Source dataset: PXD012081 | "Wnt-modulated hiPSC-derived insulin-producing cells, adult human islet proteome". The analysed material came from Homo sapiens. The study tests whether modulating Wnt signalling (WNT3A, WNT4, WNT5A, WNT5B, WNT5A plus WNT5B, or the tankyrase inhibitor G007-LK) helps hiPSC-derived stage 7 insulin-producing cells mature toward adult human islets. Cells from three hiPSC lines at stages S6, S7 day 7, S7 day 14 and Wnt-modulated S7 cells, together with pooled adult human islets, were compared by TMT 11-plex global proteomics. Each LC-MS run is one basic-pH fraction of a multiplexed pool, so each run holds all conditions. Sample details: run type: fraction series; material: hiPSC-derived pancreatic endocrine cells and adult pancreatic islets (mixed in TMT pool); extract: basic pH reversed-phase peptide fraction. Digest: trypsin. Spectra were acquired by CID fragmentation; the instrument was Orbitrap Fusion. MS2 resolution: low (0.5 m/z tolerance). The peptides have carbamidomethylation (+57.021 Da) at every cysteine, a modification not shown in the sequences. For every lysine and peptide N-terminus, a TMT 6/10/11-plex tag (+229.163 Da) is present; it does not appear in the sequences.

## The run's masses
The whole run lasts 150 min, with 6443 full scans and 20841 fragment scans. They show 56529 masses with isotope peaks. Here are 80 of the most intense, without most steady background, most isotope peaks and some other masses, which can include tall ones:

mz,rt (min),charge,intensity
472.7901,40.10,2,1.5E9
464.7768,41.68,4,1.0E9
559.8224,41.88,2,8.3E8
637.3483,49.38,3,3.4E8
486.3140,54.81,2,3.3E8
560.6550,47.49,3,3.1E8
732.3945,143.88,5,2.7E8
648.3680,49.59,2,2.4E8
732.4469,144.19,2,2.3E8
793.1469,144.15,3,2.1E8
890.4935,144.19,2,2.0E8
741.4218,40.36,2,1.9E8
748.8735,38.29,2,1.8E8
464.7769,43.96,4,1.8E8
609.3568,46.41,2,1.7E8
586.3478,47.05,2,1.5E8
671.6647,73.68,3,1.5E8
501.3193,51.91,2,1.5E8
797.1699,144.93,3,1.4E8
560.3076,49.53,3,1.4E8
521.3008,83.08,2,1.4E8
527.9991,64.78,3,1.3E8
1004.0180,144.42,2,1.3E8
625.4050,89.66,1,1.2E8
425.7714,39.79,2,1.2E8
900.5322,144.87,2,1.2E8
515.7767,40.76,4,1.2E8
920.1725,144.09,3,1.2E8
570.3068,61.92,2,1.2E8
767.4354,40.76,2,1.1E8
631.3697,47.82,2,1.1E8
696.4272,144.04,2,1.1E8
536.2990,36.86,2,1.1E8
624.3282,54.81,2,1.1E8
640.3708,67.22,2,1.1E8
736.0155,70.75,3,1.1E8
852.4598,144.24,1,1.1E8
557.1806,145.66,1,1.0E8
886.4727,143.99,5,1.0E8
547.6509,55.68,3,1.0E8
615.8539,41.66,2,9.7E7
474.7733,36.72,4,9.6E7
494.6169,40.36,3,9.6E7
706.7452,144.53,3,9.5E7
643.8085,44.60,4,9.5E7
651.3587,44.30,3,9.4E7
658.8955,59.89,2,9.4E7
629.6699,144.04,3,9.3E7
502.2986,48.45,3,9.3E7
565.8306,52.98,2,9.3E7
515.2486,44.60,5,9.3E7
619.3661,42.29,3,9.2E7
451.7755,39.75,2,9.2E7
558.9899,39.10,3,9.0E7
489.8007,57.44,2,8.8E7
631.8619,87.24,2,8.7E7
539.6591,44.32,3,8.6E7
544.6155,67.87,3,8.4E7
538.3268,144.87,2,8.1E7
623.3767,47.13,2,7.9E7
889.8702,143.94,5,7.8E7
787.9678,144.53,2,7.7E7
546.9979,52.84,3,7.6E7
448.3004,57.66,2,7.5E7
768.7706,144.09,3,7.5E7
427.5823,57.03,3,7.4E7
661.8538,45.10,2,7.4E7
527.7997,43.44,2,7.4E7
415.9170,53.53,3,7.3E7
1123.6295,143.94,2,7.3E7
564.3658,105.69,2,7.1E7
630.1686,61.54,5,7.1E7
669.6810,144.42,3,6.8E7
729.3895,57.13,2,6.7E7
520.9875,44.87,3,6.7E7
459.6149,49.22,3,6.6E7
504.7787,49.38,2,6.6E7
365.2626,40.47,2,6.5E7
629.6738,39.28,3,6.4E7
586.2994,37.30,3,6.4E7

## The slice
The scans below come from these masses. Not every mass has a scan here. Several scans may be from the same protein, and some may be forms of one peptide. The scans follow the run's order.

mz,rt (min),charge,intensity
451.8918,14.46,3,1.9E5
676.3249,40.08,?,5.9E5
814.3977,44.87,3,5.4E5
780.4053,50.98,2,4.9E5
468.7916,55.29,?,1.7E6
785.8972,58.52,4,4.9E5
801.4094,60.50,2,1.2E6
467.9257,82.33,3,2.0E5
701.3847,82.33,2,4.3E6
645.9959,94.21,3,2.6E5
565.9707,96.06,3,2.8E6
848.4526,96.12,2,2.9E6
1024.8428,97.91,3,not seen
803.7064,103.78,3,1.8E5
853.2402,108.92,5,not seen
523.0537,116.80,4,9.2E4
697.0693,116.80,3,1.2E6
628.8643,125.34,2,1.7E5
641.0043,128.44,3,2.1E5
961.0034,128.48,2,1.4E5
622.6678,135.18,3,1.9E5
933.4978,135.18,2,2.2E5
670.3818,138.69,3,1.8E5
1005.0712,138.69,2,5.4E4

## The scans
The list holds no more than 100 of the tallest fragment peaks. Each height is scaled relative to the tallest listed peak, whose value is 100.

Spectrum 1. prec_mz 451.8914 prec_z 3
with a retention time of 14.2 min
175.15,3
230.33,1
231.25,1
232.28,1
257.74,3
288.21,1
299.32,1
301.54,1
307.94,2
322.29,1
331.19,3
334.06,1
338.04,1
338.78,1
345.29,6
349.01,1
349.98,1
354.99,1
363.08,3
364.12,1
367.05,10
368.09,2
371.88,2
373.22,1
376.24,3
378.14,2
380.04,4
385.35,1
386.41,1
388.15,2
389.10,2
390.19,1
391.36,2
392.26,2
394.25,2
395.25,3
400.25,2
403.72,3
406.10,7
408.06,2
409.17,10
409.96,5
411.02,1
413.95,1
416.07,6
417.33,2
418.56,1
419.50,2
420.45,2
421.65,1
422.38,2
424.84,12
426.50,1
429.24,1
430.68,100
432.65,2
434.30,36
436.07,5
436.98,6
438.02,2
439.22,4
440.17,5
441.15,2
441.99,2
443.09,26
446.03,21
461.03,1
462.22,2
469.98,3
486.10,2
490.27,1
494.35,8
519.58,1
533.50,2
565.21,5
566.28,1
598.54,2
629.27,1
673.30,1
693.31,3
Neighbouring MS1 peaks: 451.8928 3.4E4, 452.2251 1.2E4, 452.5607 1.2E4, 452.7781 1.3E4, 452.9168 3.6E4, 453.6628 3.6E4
Top hit: HM(+15.99)M(+15.99)QNYLR
Confidence: fairly confident, 95%
Protein: Sorting nexin-33 (SNX33, Q8WV41)
Fragment ions: y(1) = 175.15 | b(1) = 367.05 | b(1) 13C = 368.09 | b(4)++ = 395.25 | y(3)-NH3 = 434.30 | b(5)-H2O++ = 443.09 | precursor-H2O+++ = 446.03 | y(7)++ = 494.35 | y(4) = 565.21 | y(4) 13C = 566.28 | y(5) = 693.31

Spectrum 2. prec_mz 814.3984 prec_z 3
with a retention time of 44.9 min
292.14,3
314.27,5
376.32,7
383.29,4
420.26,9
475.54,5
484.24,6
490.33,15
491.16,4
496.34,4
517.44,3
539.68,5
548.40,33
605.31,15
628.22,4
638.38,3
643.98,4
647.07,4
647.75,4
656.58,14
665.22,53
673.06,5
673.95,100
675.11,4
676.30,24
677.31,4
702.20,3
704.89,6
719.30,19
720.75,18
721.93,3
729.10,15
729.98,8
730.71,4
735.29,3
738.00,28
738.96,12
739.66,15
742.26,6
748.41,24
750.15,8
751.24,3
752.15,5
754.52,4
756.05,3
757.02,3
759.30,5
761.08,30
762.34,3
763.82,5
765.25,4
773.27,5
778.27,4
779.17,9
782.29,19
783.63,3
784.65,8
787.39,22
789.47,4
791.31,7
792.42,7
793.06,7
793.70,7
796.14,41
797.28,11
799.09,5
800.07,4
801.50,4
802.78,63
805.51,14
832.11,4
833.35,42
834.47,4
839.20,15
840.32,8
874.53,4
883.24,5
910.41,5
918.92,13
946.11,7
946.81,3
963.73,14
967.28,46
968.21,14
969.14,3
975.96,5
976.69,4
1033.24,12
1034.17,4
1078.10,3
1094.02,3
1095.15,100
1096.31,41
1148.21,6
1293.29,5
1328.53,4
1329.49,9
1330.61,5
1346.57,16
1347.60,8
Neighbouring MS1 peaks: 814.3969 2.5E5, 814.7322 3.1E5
Top hit: M(+15.99)NGQYQQPTDSLNNDNK
Confidence: confident, 99%
Protein: Ubiquitin carboxyl-terminal hydrolase 22 (USP22, Q9UPT9)
Fragment ions: y(1) = 376.32 | b(5)++ = 420.26 | y(2) = 490.33 | b(3) or b(7)++ = 548.40 | y(3) = 605.31 | y(10)++ = 673.95 | b(4) = 676.30 | b(4) 13C = 677.31 | y(4) = 719.30 | y(11)++ = 738.00 | b(11)++ = 748.41 | b(12)-H2O++ = 796.14 | y(5) = 833.35 | y(5) 13C = 834.47 | b(5) = 839.20 | b(5) 13C = 840.32 | b(14)++ = 918.92 | b(6) = 967.28 | b(6) 13C = 968.21 | y(15)++ = 975.96 | b(7) = 1095.15 | b(7) 13C = 1096.31 | y(10)-NH3 = 1329.49 | y(10)-NH3 13C = 1330.61 | y(10) = 1346.57 | y(10) 13C = 1347.60

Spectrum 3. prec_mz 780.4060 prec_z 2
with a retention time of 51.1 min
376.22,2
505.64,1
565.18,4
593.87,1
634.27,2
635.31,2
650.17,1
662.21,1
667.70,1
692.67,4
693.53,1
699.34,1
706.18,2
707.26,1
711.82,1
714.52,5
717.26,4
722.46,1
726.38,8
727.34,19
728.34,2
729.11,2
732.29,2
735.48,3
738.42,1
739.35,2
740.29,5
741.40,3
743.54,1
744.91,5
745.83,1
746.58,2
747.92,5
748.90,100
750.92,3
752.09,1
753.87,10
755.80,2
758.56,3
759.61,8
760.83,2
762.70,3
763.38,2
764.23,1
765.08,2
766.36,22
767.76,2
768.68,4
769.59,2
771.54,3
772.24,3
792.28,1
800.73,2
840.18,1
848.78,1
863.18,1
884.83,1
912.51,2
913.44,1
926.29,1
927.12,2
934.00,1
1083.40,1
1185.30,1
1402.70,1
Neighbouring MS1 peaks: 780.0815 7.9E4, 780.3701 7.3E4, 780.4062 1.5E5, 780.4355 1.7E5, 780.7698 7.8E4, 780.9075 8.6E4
Top hit: YGM(+15.99)TLDEEK
Confidence: leaning, 80%
Alternative assignments: something else - doubtful, 20%
Protein: Teneurin-3 (TENM3, Q9P273), if the peptide is right
Fragment ions: y(3) = 634.27 | y(4)-NH3 = 732.29 | y(4) = 748.90 | precursor-H2O++ = 771.54

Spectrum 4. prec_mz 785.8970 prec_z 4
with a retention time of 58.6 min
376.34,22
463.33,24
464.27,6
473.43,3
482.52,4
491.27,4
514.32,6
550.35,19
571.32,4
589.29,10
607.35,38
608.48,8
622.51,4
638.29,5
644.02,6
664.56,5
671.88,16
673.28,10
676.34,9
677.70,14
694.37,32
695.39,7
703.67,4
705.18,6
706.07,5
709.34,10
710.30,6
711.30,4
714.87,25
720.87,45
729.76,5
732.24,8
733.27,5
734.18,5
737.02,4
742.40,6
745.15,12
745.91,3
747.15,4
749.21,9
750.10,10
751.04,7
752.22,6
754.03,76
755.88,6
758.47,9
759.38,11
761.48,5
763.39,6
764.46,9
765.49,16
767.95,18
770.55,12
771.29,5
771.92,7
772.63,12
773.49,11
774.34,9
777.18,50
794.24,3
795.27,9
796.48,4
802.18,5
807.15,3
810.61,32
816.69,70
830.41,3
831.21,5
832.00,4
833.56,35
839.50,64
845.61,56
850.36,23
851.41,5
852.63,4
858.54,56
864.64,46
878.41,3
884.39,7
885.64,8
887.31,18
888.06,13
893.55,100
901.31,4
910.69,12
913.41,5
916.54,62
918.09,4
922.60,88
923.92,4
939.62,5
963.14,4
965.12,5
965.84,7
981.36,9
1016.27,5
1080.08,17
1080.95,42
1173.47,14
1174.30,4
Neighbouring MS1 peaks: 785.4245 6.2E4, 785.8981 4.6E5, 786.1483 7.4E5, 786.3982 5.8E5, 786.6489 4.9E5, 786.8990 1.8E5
Top hit: RVEHNQSYSQAGITETEWTSGSSK
Confidence: confident, 99%
Protein: Lamina-associated polypeptide 2, isoforms beta/gamma (TMPO, P42167)
Fragment ions: y(1) or b(4)++ = 376.34 | y(2) = 463.33 | y(2) 13C = 464.27 | y(3) = 550.35 | y(4)-H2O = 589.29 | y(4) = 607.35 | y(4) 13C = 608.48 | y(5)-H2O = 676.34 | b(16)+++ = 677.70 | y(5) = 694.37 | y(5) 13C = 695.39 | b(11)++ = 765.49 | b(19)+++ = 816.69 | b(20)+++ = 845.61 | b(13)++ = 850.36 | b(21)+++ = 864.64 | b(22)+++ = 893.55 | b(23)+++ = 922.60 | b(17)++ = 1080.95 | b(18)++ = 1173.47

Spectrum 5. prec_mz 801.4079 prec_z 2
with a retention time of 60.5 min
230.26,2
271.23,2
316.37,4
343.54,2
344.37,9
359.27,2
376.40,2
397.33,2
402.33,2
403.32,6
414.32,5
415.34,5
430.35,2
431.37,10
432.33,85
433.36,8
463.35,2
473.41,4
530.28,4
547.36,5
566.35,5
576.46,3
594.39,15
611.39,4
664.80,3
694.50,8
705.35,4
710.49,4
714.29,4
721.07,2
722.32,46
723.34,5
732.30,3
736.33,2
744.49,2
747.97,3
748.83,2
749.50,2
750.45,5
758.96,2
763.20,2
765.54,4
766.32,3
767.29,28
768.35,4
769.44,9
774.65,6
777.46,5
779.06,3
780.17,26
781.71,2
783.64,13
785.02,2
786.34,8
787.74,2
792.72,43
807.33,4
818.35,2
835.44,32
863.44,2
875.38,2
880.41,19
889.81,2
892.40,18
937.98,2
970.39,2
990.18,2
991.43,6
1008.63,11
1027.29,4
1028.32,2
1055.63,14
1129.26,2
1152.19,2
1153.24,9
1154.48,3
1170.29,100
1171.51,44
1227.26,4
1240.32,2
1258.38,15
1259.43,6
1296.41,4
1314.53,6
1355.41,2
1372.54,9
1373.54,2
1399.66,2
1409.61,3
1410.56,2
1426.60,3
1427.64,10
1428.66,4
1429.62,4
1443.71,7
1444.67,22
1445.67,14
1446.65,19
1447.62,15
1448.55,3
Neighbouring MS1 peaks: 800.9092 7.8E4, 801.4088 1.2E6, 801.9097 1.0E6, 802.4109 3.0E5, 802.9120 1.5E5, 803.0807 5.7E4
Top hit: NSYQIGYDGSLR
Confidence: confident, 99%
Protein: Teneurin-3 (TENM3, Q9P273)
Fragment ions: b(1) = 344.37 | a(2) = 403.32 | b(2) = 431.37 | y(4) = 432.33 | y(4) 13C = 433.36 | y(5)-NH3 = 530.28 | y(5) = 547.36 | a(3) = 566.35 | b(3) = 594.39 | b(4)-NH3 = 705.35 | y(6) = 710.49 | b(4) = 722.32 | b(4) 13C = 723.34 | y(7)-NH3 = 750.45 | y(7) = 767.29 | y(7) 13C = 768.35 | precursor-H2O++ = 792.72 | a(5) = 807.33 | b(5) = 835.44 | b(6)-NH3 = 875.38 | y(8) = 880.41 | b(6) = 892.40 | y(9)-NH3 = 991.43 | y(9) = 1008.63 | b(7) = 1055.63 | b(8) = 1170.29 | y(10) = 1171.51 | y(11) = 1258.38 | y(11) 13C = 1259.43 | b(10) = 1314.53 | a(11) = 1399.66 | b(11)-H2O = 1409.61 | b(11) = 1427.64 | b(11) 13C = 1428.66

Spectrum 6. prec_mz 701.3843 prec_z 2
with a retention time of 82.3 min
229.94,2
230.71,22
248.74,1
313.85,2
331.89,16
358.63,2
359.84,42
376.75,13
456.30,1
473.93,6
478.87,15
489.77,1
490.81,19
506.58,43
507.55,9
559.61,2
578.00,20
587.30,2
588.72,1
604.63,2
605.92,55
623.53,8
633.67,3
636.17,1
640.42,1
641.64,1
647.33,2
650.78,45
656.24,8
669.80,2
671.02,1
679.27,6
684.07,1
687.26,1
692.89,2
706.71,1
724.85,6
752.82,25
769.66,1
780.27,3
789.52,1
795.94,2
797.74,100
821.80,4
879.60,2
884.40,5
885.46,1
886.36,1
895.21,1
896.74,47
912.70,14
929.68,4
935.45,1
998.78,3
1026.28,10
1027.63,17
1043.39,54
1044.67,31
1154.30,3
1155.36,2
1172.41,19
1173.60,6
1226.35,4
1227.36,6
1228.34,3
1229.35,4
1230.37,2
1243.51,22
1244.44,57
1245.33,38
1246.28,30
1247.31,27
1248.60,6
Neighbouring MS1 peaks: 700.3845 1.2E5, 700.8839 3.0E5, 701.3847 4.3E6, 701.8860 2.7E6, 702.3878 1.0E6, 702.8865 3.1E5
Top hit: EFVFCNK
Confidence: confident, 99%
Protein: Large ribosomal subunit protein bL35m (MRPL35, Q9NZE8)
Fragment ions: y(1) = 376.75 | y(2) = 490.81 | b(2) = 506.58 | b(2) 13C = 507.55 | y(3)-NH3 = 633.67 | y(3) = 650.78 | a(4) = 724.85 | b(4) = 752.82 | y(4) = 797.74 | y(5) = 896.74 | b(5) = 912.70 | a(6) = 998.78

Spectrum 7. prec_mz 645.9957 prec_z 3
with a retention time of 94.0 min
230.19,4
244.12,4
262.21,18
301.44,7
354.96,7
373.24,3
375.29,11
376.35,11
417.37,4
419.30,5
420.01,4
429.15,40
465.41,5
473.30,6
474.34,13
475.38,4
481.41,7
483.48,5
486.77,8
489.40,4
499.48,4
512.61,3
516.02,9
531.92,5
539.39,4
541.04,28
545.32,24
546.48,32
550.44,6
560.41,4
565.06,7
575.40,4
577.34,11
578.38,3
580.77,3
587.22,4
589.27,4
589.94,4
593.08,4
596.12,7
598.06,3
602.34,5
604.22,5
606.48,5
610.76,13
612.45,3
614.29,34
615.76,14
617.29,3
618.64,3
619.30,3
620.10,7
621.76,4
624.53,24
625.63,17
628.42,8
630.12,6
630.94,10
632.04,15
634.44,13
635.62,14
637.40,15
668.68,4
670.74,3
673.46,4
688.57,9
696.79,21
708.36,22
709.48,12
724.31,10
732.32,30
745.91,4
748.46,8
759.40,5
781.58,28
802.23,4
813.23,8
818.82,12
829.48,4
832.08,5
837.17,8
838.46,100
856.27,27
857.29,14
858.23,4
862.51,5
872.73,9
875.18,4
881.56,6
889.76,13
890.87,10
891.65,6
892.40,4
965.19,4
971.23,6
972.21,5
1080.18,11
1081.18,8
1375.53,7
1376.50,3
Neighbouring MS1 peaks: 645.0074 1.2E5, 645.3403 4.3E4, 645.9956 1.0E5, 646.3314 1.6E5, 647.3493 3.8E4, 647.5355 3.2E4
Top hit: SM(+15.99)LMEQDPDVAVTVR
Confidence: leaning, 80%
Alternative assignments: SMLM(+15.99)EQDPDVAVTVR - doubtful, 20%
These differ only in where the modification sits.
Protein: Nucleolar complex protein 3 homolog (NOC3L, Q8WTT2)
Fragment ions (top candidate): y(3) = 375.29 | y(8)++ = 429.15 | y(4) = 474.34 | y(4) 13C = 475.38 | b(7)++ = 541.04 | y(5) = 545.32 | y(10)++ = 550.44 | b(3) = 577.34 | b(3) 13C = 578.38 | b(8)++ = 589.27 | b(10)++ = 696.79 | b(4) = 708.36 | b(4) 13C = 709.48 | b(11)++ = 732.32 | y(7) = 759.40 | b(12)++ = 781.58 | y(8) = 856.27 | y(8) 13C = 857.29 | b(14)++ = 881.56

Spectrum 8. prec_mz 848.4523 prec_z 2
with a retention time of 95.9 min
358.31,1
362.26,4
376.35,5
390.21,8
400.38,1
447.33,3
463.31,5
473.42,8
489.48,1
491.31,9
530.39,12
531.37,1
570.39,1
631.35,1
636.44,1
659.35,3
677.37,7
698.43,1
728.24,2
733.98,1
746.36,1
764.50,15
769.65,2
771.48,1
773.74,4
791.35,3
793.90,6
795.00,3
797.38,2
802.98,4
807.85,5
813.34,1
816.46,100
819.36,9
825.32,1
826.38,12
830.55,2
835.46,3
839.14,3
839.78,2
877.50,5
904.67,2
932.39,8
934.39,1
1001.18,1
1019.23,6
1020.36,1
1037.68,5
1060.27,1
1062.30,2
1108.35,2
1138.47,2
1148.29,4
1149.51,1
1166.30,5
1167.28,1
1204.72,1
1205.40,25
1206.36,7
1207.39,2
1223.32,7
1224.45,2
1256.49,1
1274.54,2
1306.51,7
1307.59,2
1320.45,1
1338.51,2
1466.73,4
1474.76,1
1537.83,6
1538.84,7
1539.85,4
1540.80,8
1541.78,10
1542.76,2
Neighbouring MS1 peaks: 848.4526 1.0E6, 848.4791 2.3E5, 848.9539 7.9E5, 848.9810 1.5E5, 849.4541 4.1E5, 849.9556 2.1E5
Top hit: CTPACISFGPK
Confidence: confident, 99%
Protein: Heat shock 70 kDa protein 4 (HSPA4, P34932)
Fragment ions: a(1) = 362.26 | y(1) = 376.35 | b(1) = 390.21 | a(2) = 463.31 | y(2) = 473.42 | b(2) = 491.31 | y(3) = 530.39 | y(3) 13C = 531.37 | y(4) = 677.37 | y(5) = 764.50 | a(5) = 791.35 | b(5) = 819.36 | y(6) = 877.50 | b(6) = 932.39 | y(7) = 1037.68 | b(9)-H2O or y(9) = 1205.40 | y(10) = 1306.51 | y(10) 13C = 1307.59

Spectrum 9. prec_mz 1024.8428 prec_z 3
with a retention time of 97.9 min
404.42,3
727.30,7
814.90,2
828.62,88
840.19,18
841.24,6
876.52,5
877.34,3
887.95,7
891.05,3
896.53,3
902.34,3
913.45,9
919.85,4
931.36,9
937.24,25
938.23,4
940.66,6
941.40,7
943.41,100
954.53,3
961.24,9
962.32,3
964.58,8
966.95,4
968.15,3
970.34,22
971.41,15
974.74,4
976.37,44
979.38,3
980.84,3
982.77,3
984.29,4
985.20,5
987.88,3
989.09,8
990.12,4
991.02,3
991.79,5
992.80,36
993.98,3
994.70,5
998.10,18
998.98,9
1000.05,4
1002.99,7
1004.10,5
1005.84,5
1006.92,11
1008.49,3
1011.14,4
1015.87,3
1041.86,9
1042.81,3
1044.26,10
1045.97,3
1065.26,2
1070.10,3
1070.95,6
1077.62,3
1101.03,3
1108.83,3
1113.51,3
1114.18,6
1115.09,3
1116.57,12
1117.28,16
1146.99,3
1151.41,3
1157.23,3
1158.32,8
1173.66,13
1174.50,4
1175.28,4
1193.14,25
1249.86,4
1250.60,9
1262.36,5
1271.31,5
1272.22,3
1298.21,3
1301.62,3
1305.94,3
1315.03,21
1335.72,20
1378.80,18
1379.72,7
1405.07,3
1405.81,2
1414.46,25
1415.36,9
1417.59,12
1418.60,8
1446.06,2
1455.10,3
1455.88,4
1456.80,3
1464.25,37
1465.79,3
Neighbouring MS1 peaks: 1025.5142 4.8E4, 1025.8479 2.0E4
Top hit: SSPPELPDVM(+15.99)KPQDSGSSANEQAVQ
Confidence: fairly confident, 95%
Protein: Elongin-B (ELOB, Q15370)
Fragment ions: b(5) = 727.30 | b(11)++ = 828.62 | b(6) = 840.19 | b(6) 13C = 841.24 | b(7) = 937.24 | b(7) 13C = 938.23 | y(16)++ = 961.24 | b(14)++ = 998.10 | b(15)++ = 1041.86 | y(19)++ = 1117.28 | b(9) = 1151.41 | y(20)++ = 1173.66 | b(19)++ = 1193.14 | b(20)++ = 1250.60 | b(21)++ = 1315.03 | y(24)++ or b(22)++ = 1378.80 | b(23)++ = 1414.46 | y(14) = 1417.59 | y(14) 13C = 1418.60

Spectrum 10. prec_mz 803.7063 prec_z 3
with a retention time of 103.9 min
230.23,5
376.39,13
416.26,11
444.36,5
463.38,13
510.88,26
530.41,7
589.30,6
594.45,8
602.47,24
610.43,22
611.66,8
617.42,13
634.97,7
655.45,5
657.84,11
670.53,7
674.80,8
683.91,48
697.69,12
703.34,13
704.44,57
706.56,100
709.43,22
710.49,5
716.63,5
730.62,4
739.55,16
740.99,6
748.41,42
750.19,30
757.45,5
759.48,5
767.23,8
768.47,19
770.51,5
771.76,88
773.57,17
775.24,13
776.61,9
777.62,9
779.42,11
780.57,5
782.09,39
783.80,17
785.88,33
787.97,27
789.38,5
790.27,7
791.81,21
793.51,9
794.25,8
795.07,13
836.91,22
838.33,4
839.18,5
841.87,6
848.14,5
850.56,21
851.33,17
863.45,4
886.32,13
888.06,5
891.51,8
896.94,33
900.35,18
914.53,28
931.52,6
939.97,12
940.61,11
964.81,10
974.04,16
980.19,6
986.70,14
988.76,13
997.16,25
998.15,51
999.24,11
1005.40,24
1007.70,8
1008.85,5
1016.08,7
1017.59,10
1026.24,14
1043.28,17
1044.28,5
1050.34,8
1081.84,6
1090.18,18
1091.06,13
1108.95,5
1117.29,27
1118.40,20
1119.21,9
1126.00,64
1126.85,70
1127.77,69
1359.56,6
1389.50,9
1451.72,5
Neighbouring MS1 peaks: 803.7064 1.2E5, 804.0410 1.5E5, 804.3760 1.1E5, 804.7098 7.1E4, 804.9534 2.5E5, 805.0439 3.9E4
Top hit: WNSPAEEGSSDCEVFSK + a sodium ion in place of a proton (+21.982 Da) (site open)
Confidence: fairly confident, 90%
Protein: Heat shock 70 kDa protein 4 (HSPA4, P34932)
Fragment ions: y(1) = 376.39 | b(1) = 416.26 | y(2) = 463.38 | b(2) = 530.41 | a(3) = 589.30 | b(9)++ = 594.45 | y(3) = 610.43 | b(3) = 617.42 | y(9)++ = 655.45 | y(10)++ = 683.91 | b(11)++ = 706.56 | y(4) = 709.43 | y(4) 13C = 710.49 | y(11)-H2O++ = 739.55 | y(11)++ = 748.41 | a(5) = 757.45 | b(5)-NH3 = 768.47 | b(13)-H2O++ = 841.87 | y(14)-H2O++ = 888.06 | b(14)-H2O++ = 891.51 | y(14)++ = 896.94 | b(14)++ = 900.35 | b(6) = 914.53 | y(15)-H2O++ = 931.52 | y(15)++ = 940.61 | b(15)++ = 974.04 | b(16)++ = 1017.59

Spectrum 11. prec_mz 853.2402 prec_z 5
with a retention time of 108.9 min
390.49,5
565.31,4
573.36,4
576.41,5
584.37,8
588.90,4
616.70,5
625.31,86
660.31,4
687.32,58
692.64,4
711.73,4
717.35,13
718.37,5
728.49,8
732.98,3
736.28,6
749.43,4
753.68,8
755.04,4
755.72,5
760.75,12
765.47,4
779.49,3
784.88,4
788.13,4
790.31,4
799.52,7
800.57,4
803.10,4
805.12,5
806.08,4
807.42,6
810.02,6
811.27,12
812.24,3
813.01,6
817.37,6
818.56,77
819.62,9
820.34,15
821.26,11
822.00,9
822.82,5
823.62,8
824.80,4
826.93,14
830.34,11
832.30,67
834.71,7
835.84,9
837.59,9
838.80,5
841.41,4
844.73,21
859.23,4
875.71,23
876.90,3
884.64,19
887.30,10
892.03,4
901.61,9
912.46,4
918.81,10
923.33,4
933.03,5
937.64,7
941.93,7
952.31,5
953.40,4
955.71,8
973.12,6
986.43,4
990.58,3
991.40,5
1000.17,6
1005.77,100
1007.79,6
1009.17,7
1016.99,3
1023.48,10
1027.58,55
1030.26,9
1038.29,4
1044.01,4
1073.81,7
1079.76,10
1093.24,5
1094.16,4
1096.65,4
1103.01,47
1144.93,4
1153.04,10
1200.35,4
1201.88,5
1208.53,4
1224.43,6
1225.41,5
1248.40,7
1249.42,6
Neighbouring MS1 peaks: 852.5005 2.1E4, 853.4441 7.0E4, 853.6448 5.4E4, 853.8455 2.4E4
Top hit: NRPPLPAGTN(+0.98)SKGPPDFSSDEEREPTPVLGSGAAAAGR
Confidence: tentative, 50%
Alternative assignments: N(+0.98)RPPLPAGTNSKGPPDFSSDEEREPTPVLGSGAAAAGR - doubtful, 10%; something else - tentative, 40%
These differ only in where the modification sits.
Protein: Lamina-associated polypeptide 2, isoforms beta/gamma (TMPO, P42167), if the peptide is right
Fragment ions (top candidate): y(7) = 573.36 | b(10)++ = 625.31 | y(8) = 660.31 | y(9) = 717.35 | y(9) 13C = 718.37 | b(5) = 807.42 | y(10) = 830.34 | b(13)++ or b(21)+++ = 875.71 | y(18)++ = 884.64 | b(22)+++ = 918.81 | y(28)+++ = 1005.77 | b(16)++ = 1030.26 | b(26)+++ = 1079.76 | y(22)++ = 1103.01

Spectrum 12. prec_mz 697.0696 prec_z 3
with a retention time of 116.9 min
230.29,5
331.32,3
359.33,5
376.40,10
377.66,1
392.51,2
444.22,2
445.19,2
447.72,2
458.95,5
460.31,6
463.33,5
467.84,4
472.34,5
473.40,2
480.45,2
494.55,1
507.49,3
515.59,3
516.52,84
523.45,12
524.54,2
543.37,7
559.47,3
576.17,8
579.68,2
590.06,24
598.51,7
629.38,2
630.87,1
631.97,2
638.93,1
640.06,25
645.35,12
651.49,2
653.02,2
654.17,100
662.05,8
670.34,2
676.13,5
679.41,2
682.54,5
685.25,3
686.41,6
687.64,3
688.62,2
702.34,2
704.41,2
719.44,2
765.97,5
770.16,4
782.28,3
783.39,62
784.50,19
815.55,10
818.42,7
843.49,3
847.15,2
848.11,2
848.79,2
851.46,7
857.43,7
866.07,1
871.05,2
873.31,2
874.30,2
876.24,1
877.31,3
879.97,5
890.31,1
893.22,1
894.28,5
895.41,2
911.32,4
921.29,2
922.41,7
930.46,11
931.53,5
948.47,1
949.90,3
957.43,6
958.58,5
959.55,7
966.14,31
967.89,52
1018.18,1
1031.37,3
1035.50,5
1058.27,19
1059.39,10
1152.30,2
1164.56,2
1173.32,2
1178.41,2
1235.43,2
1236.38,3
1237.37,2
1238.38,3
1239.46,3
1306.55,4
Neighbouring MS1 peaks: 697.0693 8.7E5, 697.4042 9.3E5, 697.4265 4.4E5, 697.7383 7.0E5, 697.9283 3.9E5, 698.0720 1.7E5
Top hit: TEVKDFQPYFK
Confidence: confident, 99%
Protein: Peroxiredoxin-like 2A (PRXL2A, Q9BRX8)
Fragment ions: b(1) = 331.32 | y(1) = 376.40 | b(2) = 460.31 | b(5)++ = 516.52 | y(2) = 523.45 | y(2) 13C = 524.54 | b(3) = 559.47 | b(6)++ = 590.06 | b(7)-NH3++ or b(7)-H2O++ = 645.35 | b(7)++ = 654.17 | y(3) = 686.41 | y(8)++ = 765.97 | y(4) = 783.39 | y(4) 13C = 784.50 | y(9)++ = 815.55 | y(10)++ = 879.97

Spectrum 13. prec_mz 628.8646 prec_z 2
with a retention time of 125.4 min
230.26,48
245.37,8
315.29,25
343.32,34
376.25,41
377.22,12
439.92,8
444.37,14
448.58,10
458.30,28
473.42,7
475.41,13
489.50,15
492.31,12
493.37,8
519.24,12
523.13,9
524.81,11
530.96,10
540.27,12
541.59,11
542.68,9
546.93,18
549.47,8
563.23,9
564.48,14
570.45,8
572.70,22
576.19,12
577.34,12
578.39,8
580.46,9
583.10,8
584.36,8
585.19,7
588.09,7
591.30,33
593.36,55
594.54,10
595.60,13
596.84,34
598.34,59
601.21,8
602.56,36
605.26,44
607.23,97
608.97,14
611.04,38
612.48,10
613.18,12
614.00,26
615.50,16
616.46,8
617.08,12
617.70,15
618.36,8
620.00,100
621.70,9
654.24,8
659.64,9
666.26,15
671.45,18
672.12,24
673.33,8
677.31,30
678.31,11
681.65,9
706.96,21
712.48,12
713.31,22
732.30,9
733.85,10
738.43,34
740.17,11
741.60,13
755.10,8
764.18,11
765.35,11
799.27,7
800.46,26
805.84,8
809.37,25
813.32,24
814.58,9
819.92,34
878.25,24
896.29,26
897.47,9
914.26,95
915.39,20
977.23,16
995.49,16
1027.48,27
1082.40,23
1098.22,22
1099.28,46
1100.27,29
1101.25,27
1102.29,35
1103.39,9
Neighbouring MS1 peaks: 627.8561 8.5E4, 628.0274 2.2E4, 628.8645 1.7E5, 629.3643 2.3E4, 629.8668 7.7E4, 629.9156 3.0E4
Top hit: ITFFASVSR
Confidence: confident, 99%
Protein: Intraflagellar transport protein 140 homolog (IFT140, Q96RY7)
Fragment ions: a(1) = 315.29 | b(1) = 343.32 | b(2) = 444.37 | y(5) = 519.24 | a(3) = 563.23 | b(3) = 591.30 | precursor-H2O++ = 620.00 | y(6) = 666.26 | b(4) = 738.43 | b(5) = 809.37 | y(7) = 813.32 | y(8) = 914.26 | y(8) 13C = 915.39 | b(7) = 995.49

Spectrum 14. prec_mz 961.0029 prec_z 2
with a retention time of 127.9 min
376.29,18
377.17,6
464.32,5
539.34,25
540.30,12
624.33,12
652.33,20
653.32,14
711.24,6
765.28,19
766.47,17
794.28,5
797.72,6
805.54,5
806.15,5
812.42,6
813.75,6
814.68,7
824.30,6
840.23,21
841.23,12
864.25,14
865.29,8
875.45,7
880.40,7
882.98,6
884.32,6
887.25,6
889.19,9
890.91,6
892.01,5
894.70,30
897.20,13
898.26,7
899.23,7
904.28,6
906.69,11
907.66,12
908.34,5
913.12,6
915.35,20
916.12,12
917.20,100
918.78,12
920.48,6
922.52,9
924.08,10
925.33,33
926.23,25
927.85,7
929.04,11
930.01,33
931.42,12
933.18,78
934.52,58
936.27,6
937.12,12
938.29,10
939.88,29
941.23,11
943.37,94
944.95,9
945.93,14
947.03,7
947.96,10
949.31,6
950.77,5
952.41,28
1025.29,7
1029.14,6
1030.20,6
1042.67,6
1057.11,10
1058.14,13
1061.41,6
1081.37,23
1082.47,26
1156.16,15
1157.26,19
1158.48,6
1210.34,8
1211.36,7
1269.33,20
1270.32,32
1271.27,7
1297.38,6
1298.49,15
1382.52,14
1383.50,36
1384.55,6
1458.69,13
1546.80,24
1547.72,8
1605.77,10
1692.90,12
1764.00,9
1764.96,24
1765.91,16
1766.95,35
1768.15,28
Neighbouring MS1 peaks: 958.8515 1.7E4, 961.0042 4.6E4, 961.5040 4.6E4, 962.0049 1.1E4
Top hit: SFCSEGCVLLYK
Confidence: fairly confident, 90%
Protein: Zinc finger MYM-type protein 3 (ZMYM3, Q14202)
Fragment ions: y(1) = 376.29 | y(1) 13C = 377.17 | y(2) = 539.34 | y(2) 13C = 540.30 | b(3) = 624.33 | y(3) = 652.33 | b(4) = 711.24 | y(4) = 765.28 | b(5) = 840.23 | b(5) 13C = 841.23 | y(5) = 864.25 | y(5) 13C = 865.29 | b(6) = 897.20 | b(6) 13C = 898.26 | b(7) = 1057.11 | y(7) = 1081.37 | b(8) = 1156.16 | y(8) = 1210.34 | y(8) 13C = 1211.36 | b(9) = 1269.33 | y(9) = 1297.38 | b(10) = 1382.52

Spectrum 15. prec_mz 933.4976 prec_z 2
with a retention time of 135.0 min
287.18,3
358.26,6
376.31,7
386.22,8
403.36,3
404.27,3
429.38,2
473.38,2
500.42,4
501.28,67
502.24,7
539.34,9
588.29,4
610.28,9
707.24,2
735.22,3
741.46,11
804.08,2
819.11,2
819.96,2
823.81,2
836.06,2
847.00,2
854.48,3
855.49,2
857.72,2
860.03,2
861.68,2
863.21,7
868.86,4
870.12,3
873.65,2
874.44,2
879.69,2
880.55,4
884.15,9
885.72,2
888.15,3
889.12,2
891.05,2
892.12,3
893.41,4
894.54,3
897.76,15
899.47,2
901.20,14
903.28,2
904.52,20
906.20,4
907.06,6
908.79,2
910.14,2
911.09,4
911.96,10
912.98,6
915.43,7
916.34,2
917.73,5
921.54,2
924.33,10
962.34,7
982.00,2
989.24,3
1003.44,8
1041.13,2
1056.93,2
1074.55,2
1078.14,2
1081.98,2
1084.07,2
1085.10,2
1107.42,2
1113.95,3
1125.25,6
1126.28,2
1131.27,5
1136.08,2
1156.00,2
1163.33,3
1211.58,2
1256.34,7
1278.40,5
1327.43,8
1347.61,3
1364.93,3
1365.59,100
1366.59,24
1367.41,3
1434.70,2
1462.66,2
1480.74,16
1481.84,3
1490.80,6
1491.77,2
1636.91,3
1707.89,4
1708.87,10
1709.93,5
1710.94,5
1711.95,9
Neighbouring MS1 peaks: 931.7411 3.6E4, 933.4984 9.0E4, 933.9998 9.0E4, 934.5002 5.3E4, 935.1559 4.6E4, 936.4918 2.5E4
Top hit: GVN(+0.98)SFQVYMAYK
Confidence: confident, 98%
Protein: Dihydropyrimidinase-related protein 1 (CRMP1, Q14194)
Fragment ions: b(1) = 287.18 | y(1) = 376.31 | b(2) = 386.22 | b(3) = 501.28 | y(2) = 539.34 | b(4) = 588.29 | y(3) = 610.28 | b(5) = 735.22 | y(4) = 741.46 | b(6) = 863.21 | y(5) = 904.52 | precursor-H2O++ = 924.33 | b(7) = 962.34 | y(6) = 1003.44 | b(10) = 1327.43 | y(9)-H2O = 1347.61 | y(9) = 1365.59 | y(9) 13C = 1366.59 | y(10) = 1480.74 | y(10) 13C = 1481.84 | b(11) = 1490.80 | b(11) 13C = 1491.77

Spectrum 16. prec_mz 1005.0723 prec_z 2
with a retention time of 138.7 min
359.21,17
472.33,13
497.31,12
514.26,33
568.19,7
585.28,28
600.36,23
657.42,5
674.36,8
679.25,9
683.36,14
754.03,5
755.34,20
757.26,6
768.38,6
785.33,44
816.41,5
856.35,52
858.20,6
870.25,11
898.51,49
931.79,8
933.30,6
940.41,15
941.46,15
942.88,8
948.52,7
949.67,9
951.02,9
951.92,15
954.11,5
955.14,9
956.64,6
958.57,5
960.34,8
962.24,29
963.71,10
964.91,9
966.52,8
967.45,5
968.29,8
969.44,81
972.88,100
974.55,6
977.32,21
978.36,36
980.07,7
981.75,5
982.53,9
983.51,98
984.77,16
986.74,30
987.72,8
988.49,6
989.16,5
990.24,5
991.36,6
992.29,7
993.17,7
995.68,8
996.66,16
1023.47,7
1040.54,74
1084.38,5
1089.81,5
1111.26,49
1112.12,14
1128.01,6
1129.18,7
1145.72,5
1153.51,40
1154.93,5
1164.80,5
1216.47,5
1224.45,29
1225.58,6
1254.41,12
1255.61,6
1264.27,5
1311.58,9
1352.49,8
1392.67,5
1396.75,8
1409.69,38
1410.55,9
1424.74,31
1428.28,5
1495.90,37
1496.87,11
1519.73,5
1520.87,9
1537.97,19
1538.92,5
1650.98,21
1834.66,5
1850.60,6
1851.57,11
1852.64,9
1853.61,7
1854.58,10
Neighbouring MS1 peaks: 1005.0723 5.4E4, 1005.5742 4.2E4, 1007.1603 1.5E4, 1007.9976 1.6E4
Top hit: ELQGQIAAITGIAPGGQR
Confidence: confident, 99%
Protein: Ubiquitin thioesterase OTU1 (YOD1, Q5VVQ6)
Fragment ions: b(1) = 359.21 | b(2) = 472.33 | y(5)-NH3 = 497.31 | y(5) = 514.26 | y(6)-NH3 = 568.19 | y(6) = 585.28 | b(3) = 600.36 | b(4) = 657.42 | y(8) = 755.34 | a(5) = 757.26 | b(5)-NH3 = 768.38 | b(5) = 785.33 | y(9) = 856.35 | b(6) = 898.51 | y(10) or b(7) = 969.44 | y(11) or b(8) = 1040.54 | y(12) = 1111.26 | y(12) 13C = 1112.12 | b(9) = 1153.51 | y(13) = 1224.45 | y(13) 13C = 1225.58 | b(11) = 1311.58 | y(15)-NH3 = 1392.67 | a(12) = 1396.75 | y(15) = 1409.69 | y(15) 13C = 1410.55 | b(12) = 1424.74 | b(13) = 1495.90 | b(13) 13C = 1496.87 | y(16)-H2O = 1519.73 | y(16) = 1537.97 | y(16) 13C = 1538.92 | y(17) = 1650.98

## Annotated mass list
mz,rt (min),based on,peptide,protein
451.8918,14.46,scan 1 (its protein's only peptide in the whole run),HM(+15.99)M(+15.99)QNYLR,SNX33 (rests on one peptide)
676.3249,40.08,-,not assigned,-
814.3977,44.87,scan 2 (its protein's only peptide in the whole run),M(+15.99)NGQYQQPTDSLNNDNK,USP22 (rests on one peptide)
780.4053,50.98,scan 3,YGM(+15.99)TLDEEK (uncertain),"TENM3, if the peptide is right"
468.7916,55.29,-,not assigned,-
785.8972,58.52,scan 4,RVEHNQSYSQAGITETEWTSGSSK,TMPO
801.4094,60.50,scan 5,NSYQIGYDGSLR,TENM3
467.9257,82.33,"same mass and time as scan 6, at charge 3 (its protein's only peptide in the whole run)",EFVFCNK,MRPL35 (rests on one peptide)
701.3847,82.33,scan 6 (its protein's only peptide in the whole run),EFVFCNK,MRPL35 (rests on one peptide)
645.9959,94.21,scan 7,SM(+15.99)LMEQDPDVAVTVR (site uncertain),NOC3L
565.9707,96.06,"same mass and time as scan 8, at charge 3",CTPACISFGPK,HSPA4
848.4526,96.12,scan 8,CTPACISFGPK,HSPA4
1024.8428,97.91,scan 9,SSPPELPDVM(+15.99)KPQDSGSSANEQAVQ,ELOB
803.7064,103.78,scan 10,WNSPAEEGSSDCEVFSK with a sodium ion in place of a proton (+21.982 Da) (unlocalised),HSPA4
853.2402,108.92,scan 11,NRPPLPAGTN(+0.98)SKGPPDFSSDEEREPTPVLGSGAAAAGR (only a guess),"TMPO, if the peptide is right"
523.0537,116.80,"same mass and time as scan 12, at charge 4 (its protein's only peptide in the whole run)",TEVKDFQPYFK,PRXL2A (rests on one peptide)
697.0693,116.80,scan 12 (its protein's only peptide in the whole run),TEVKDFQPYFK,PRXL2A (rests on one peptide)
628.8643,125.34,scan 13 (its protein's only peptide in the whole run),ITFFASVSR,IFT140 (rests on one peptide)
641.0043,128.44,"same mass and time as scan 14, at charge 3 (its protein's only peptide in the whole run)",SFCSEGCVLLYK,ZMYM3 (rests on one peptide)
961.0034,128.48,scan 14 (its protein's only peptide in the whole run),SFCSEGCVLLYK,ZMYM3 (rests on one peptide)
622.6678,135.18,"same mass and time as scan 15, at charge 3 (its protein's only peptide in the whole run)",GVN(+0.98)SFQVYMAYK,CRMP1 (rests on one peptide)
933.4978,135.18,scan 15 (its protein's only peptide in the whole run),GVN(+0.98)SFQVYMAYK,CRMP1 (rests on one peptide)
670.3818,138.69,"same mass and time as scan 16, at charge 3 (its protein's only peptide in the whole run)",ELQGQIAAITGIAPGGQR,YOD1 (rests on one peptide)
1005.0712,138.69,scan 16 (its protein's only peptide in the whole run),ELQGQIAAITGIAPGGQR,YOD1 (rests on one peptide)

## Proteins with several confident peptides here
- Scans 8 and 10: 2 peptides of Heat shock 70 kDa protein 4 (HSPA4, P34932). These scans cover residues 34-44 and 406-422 of its 840 residues.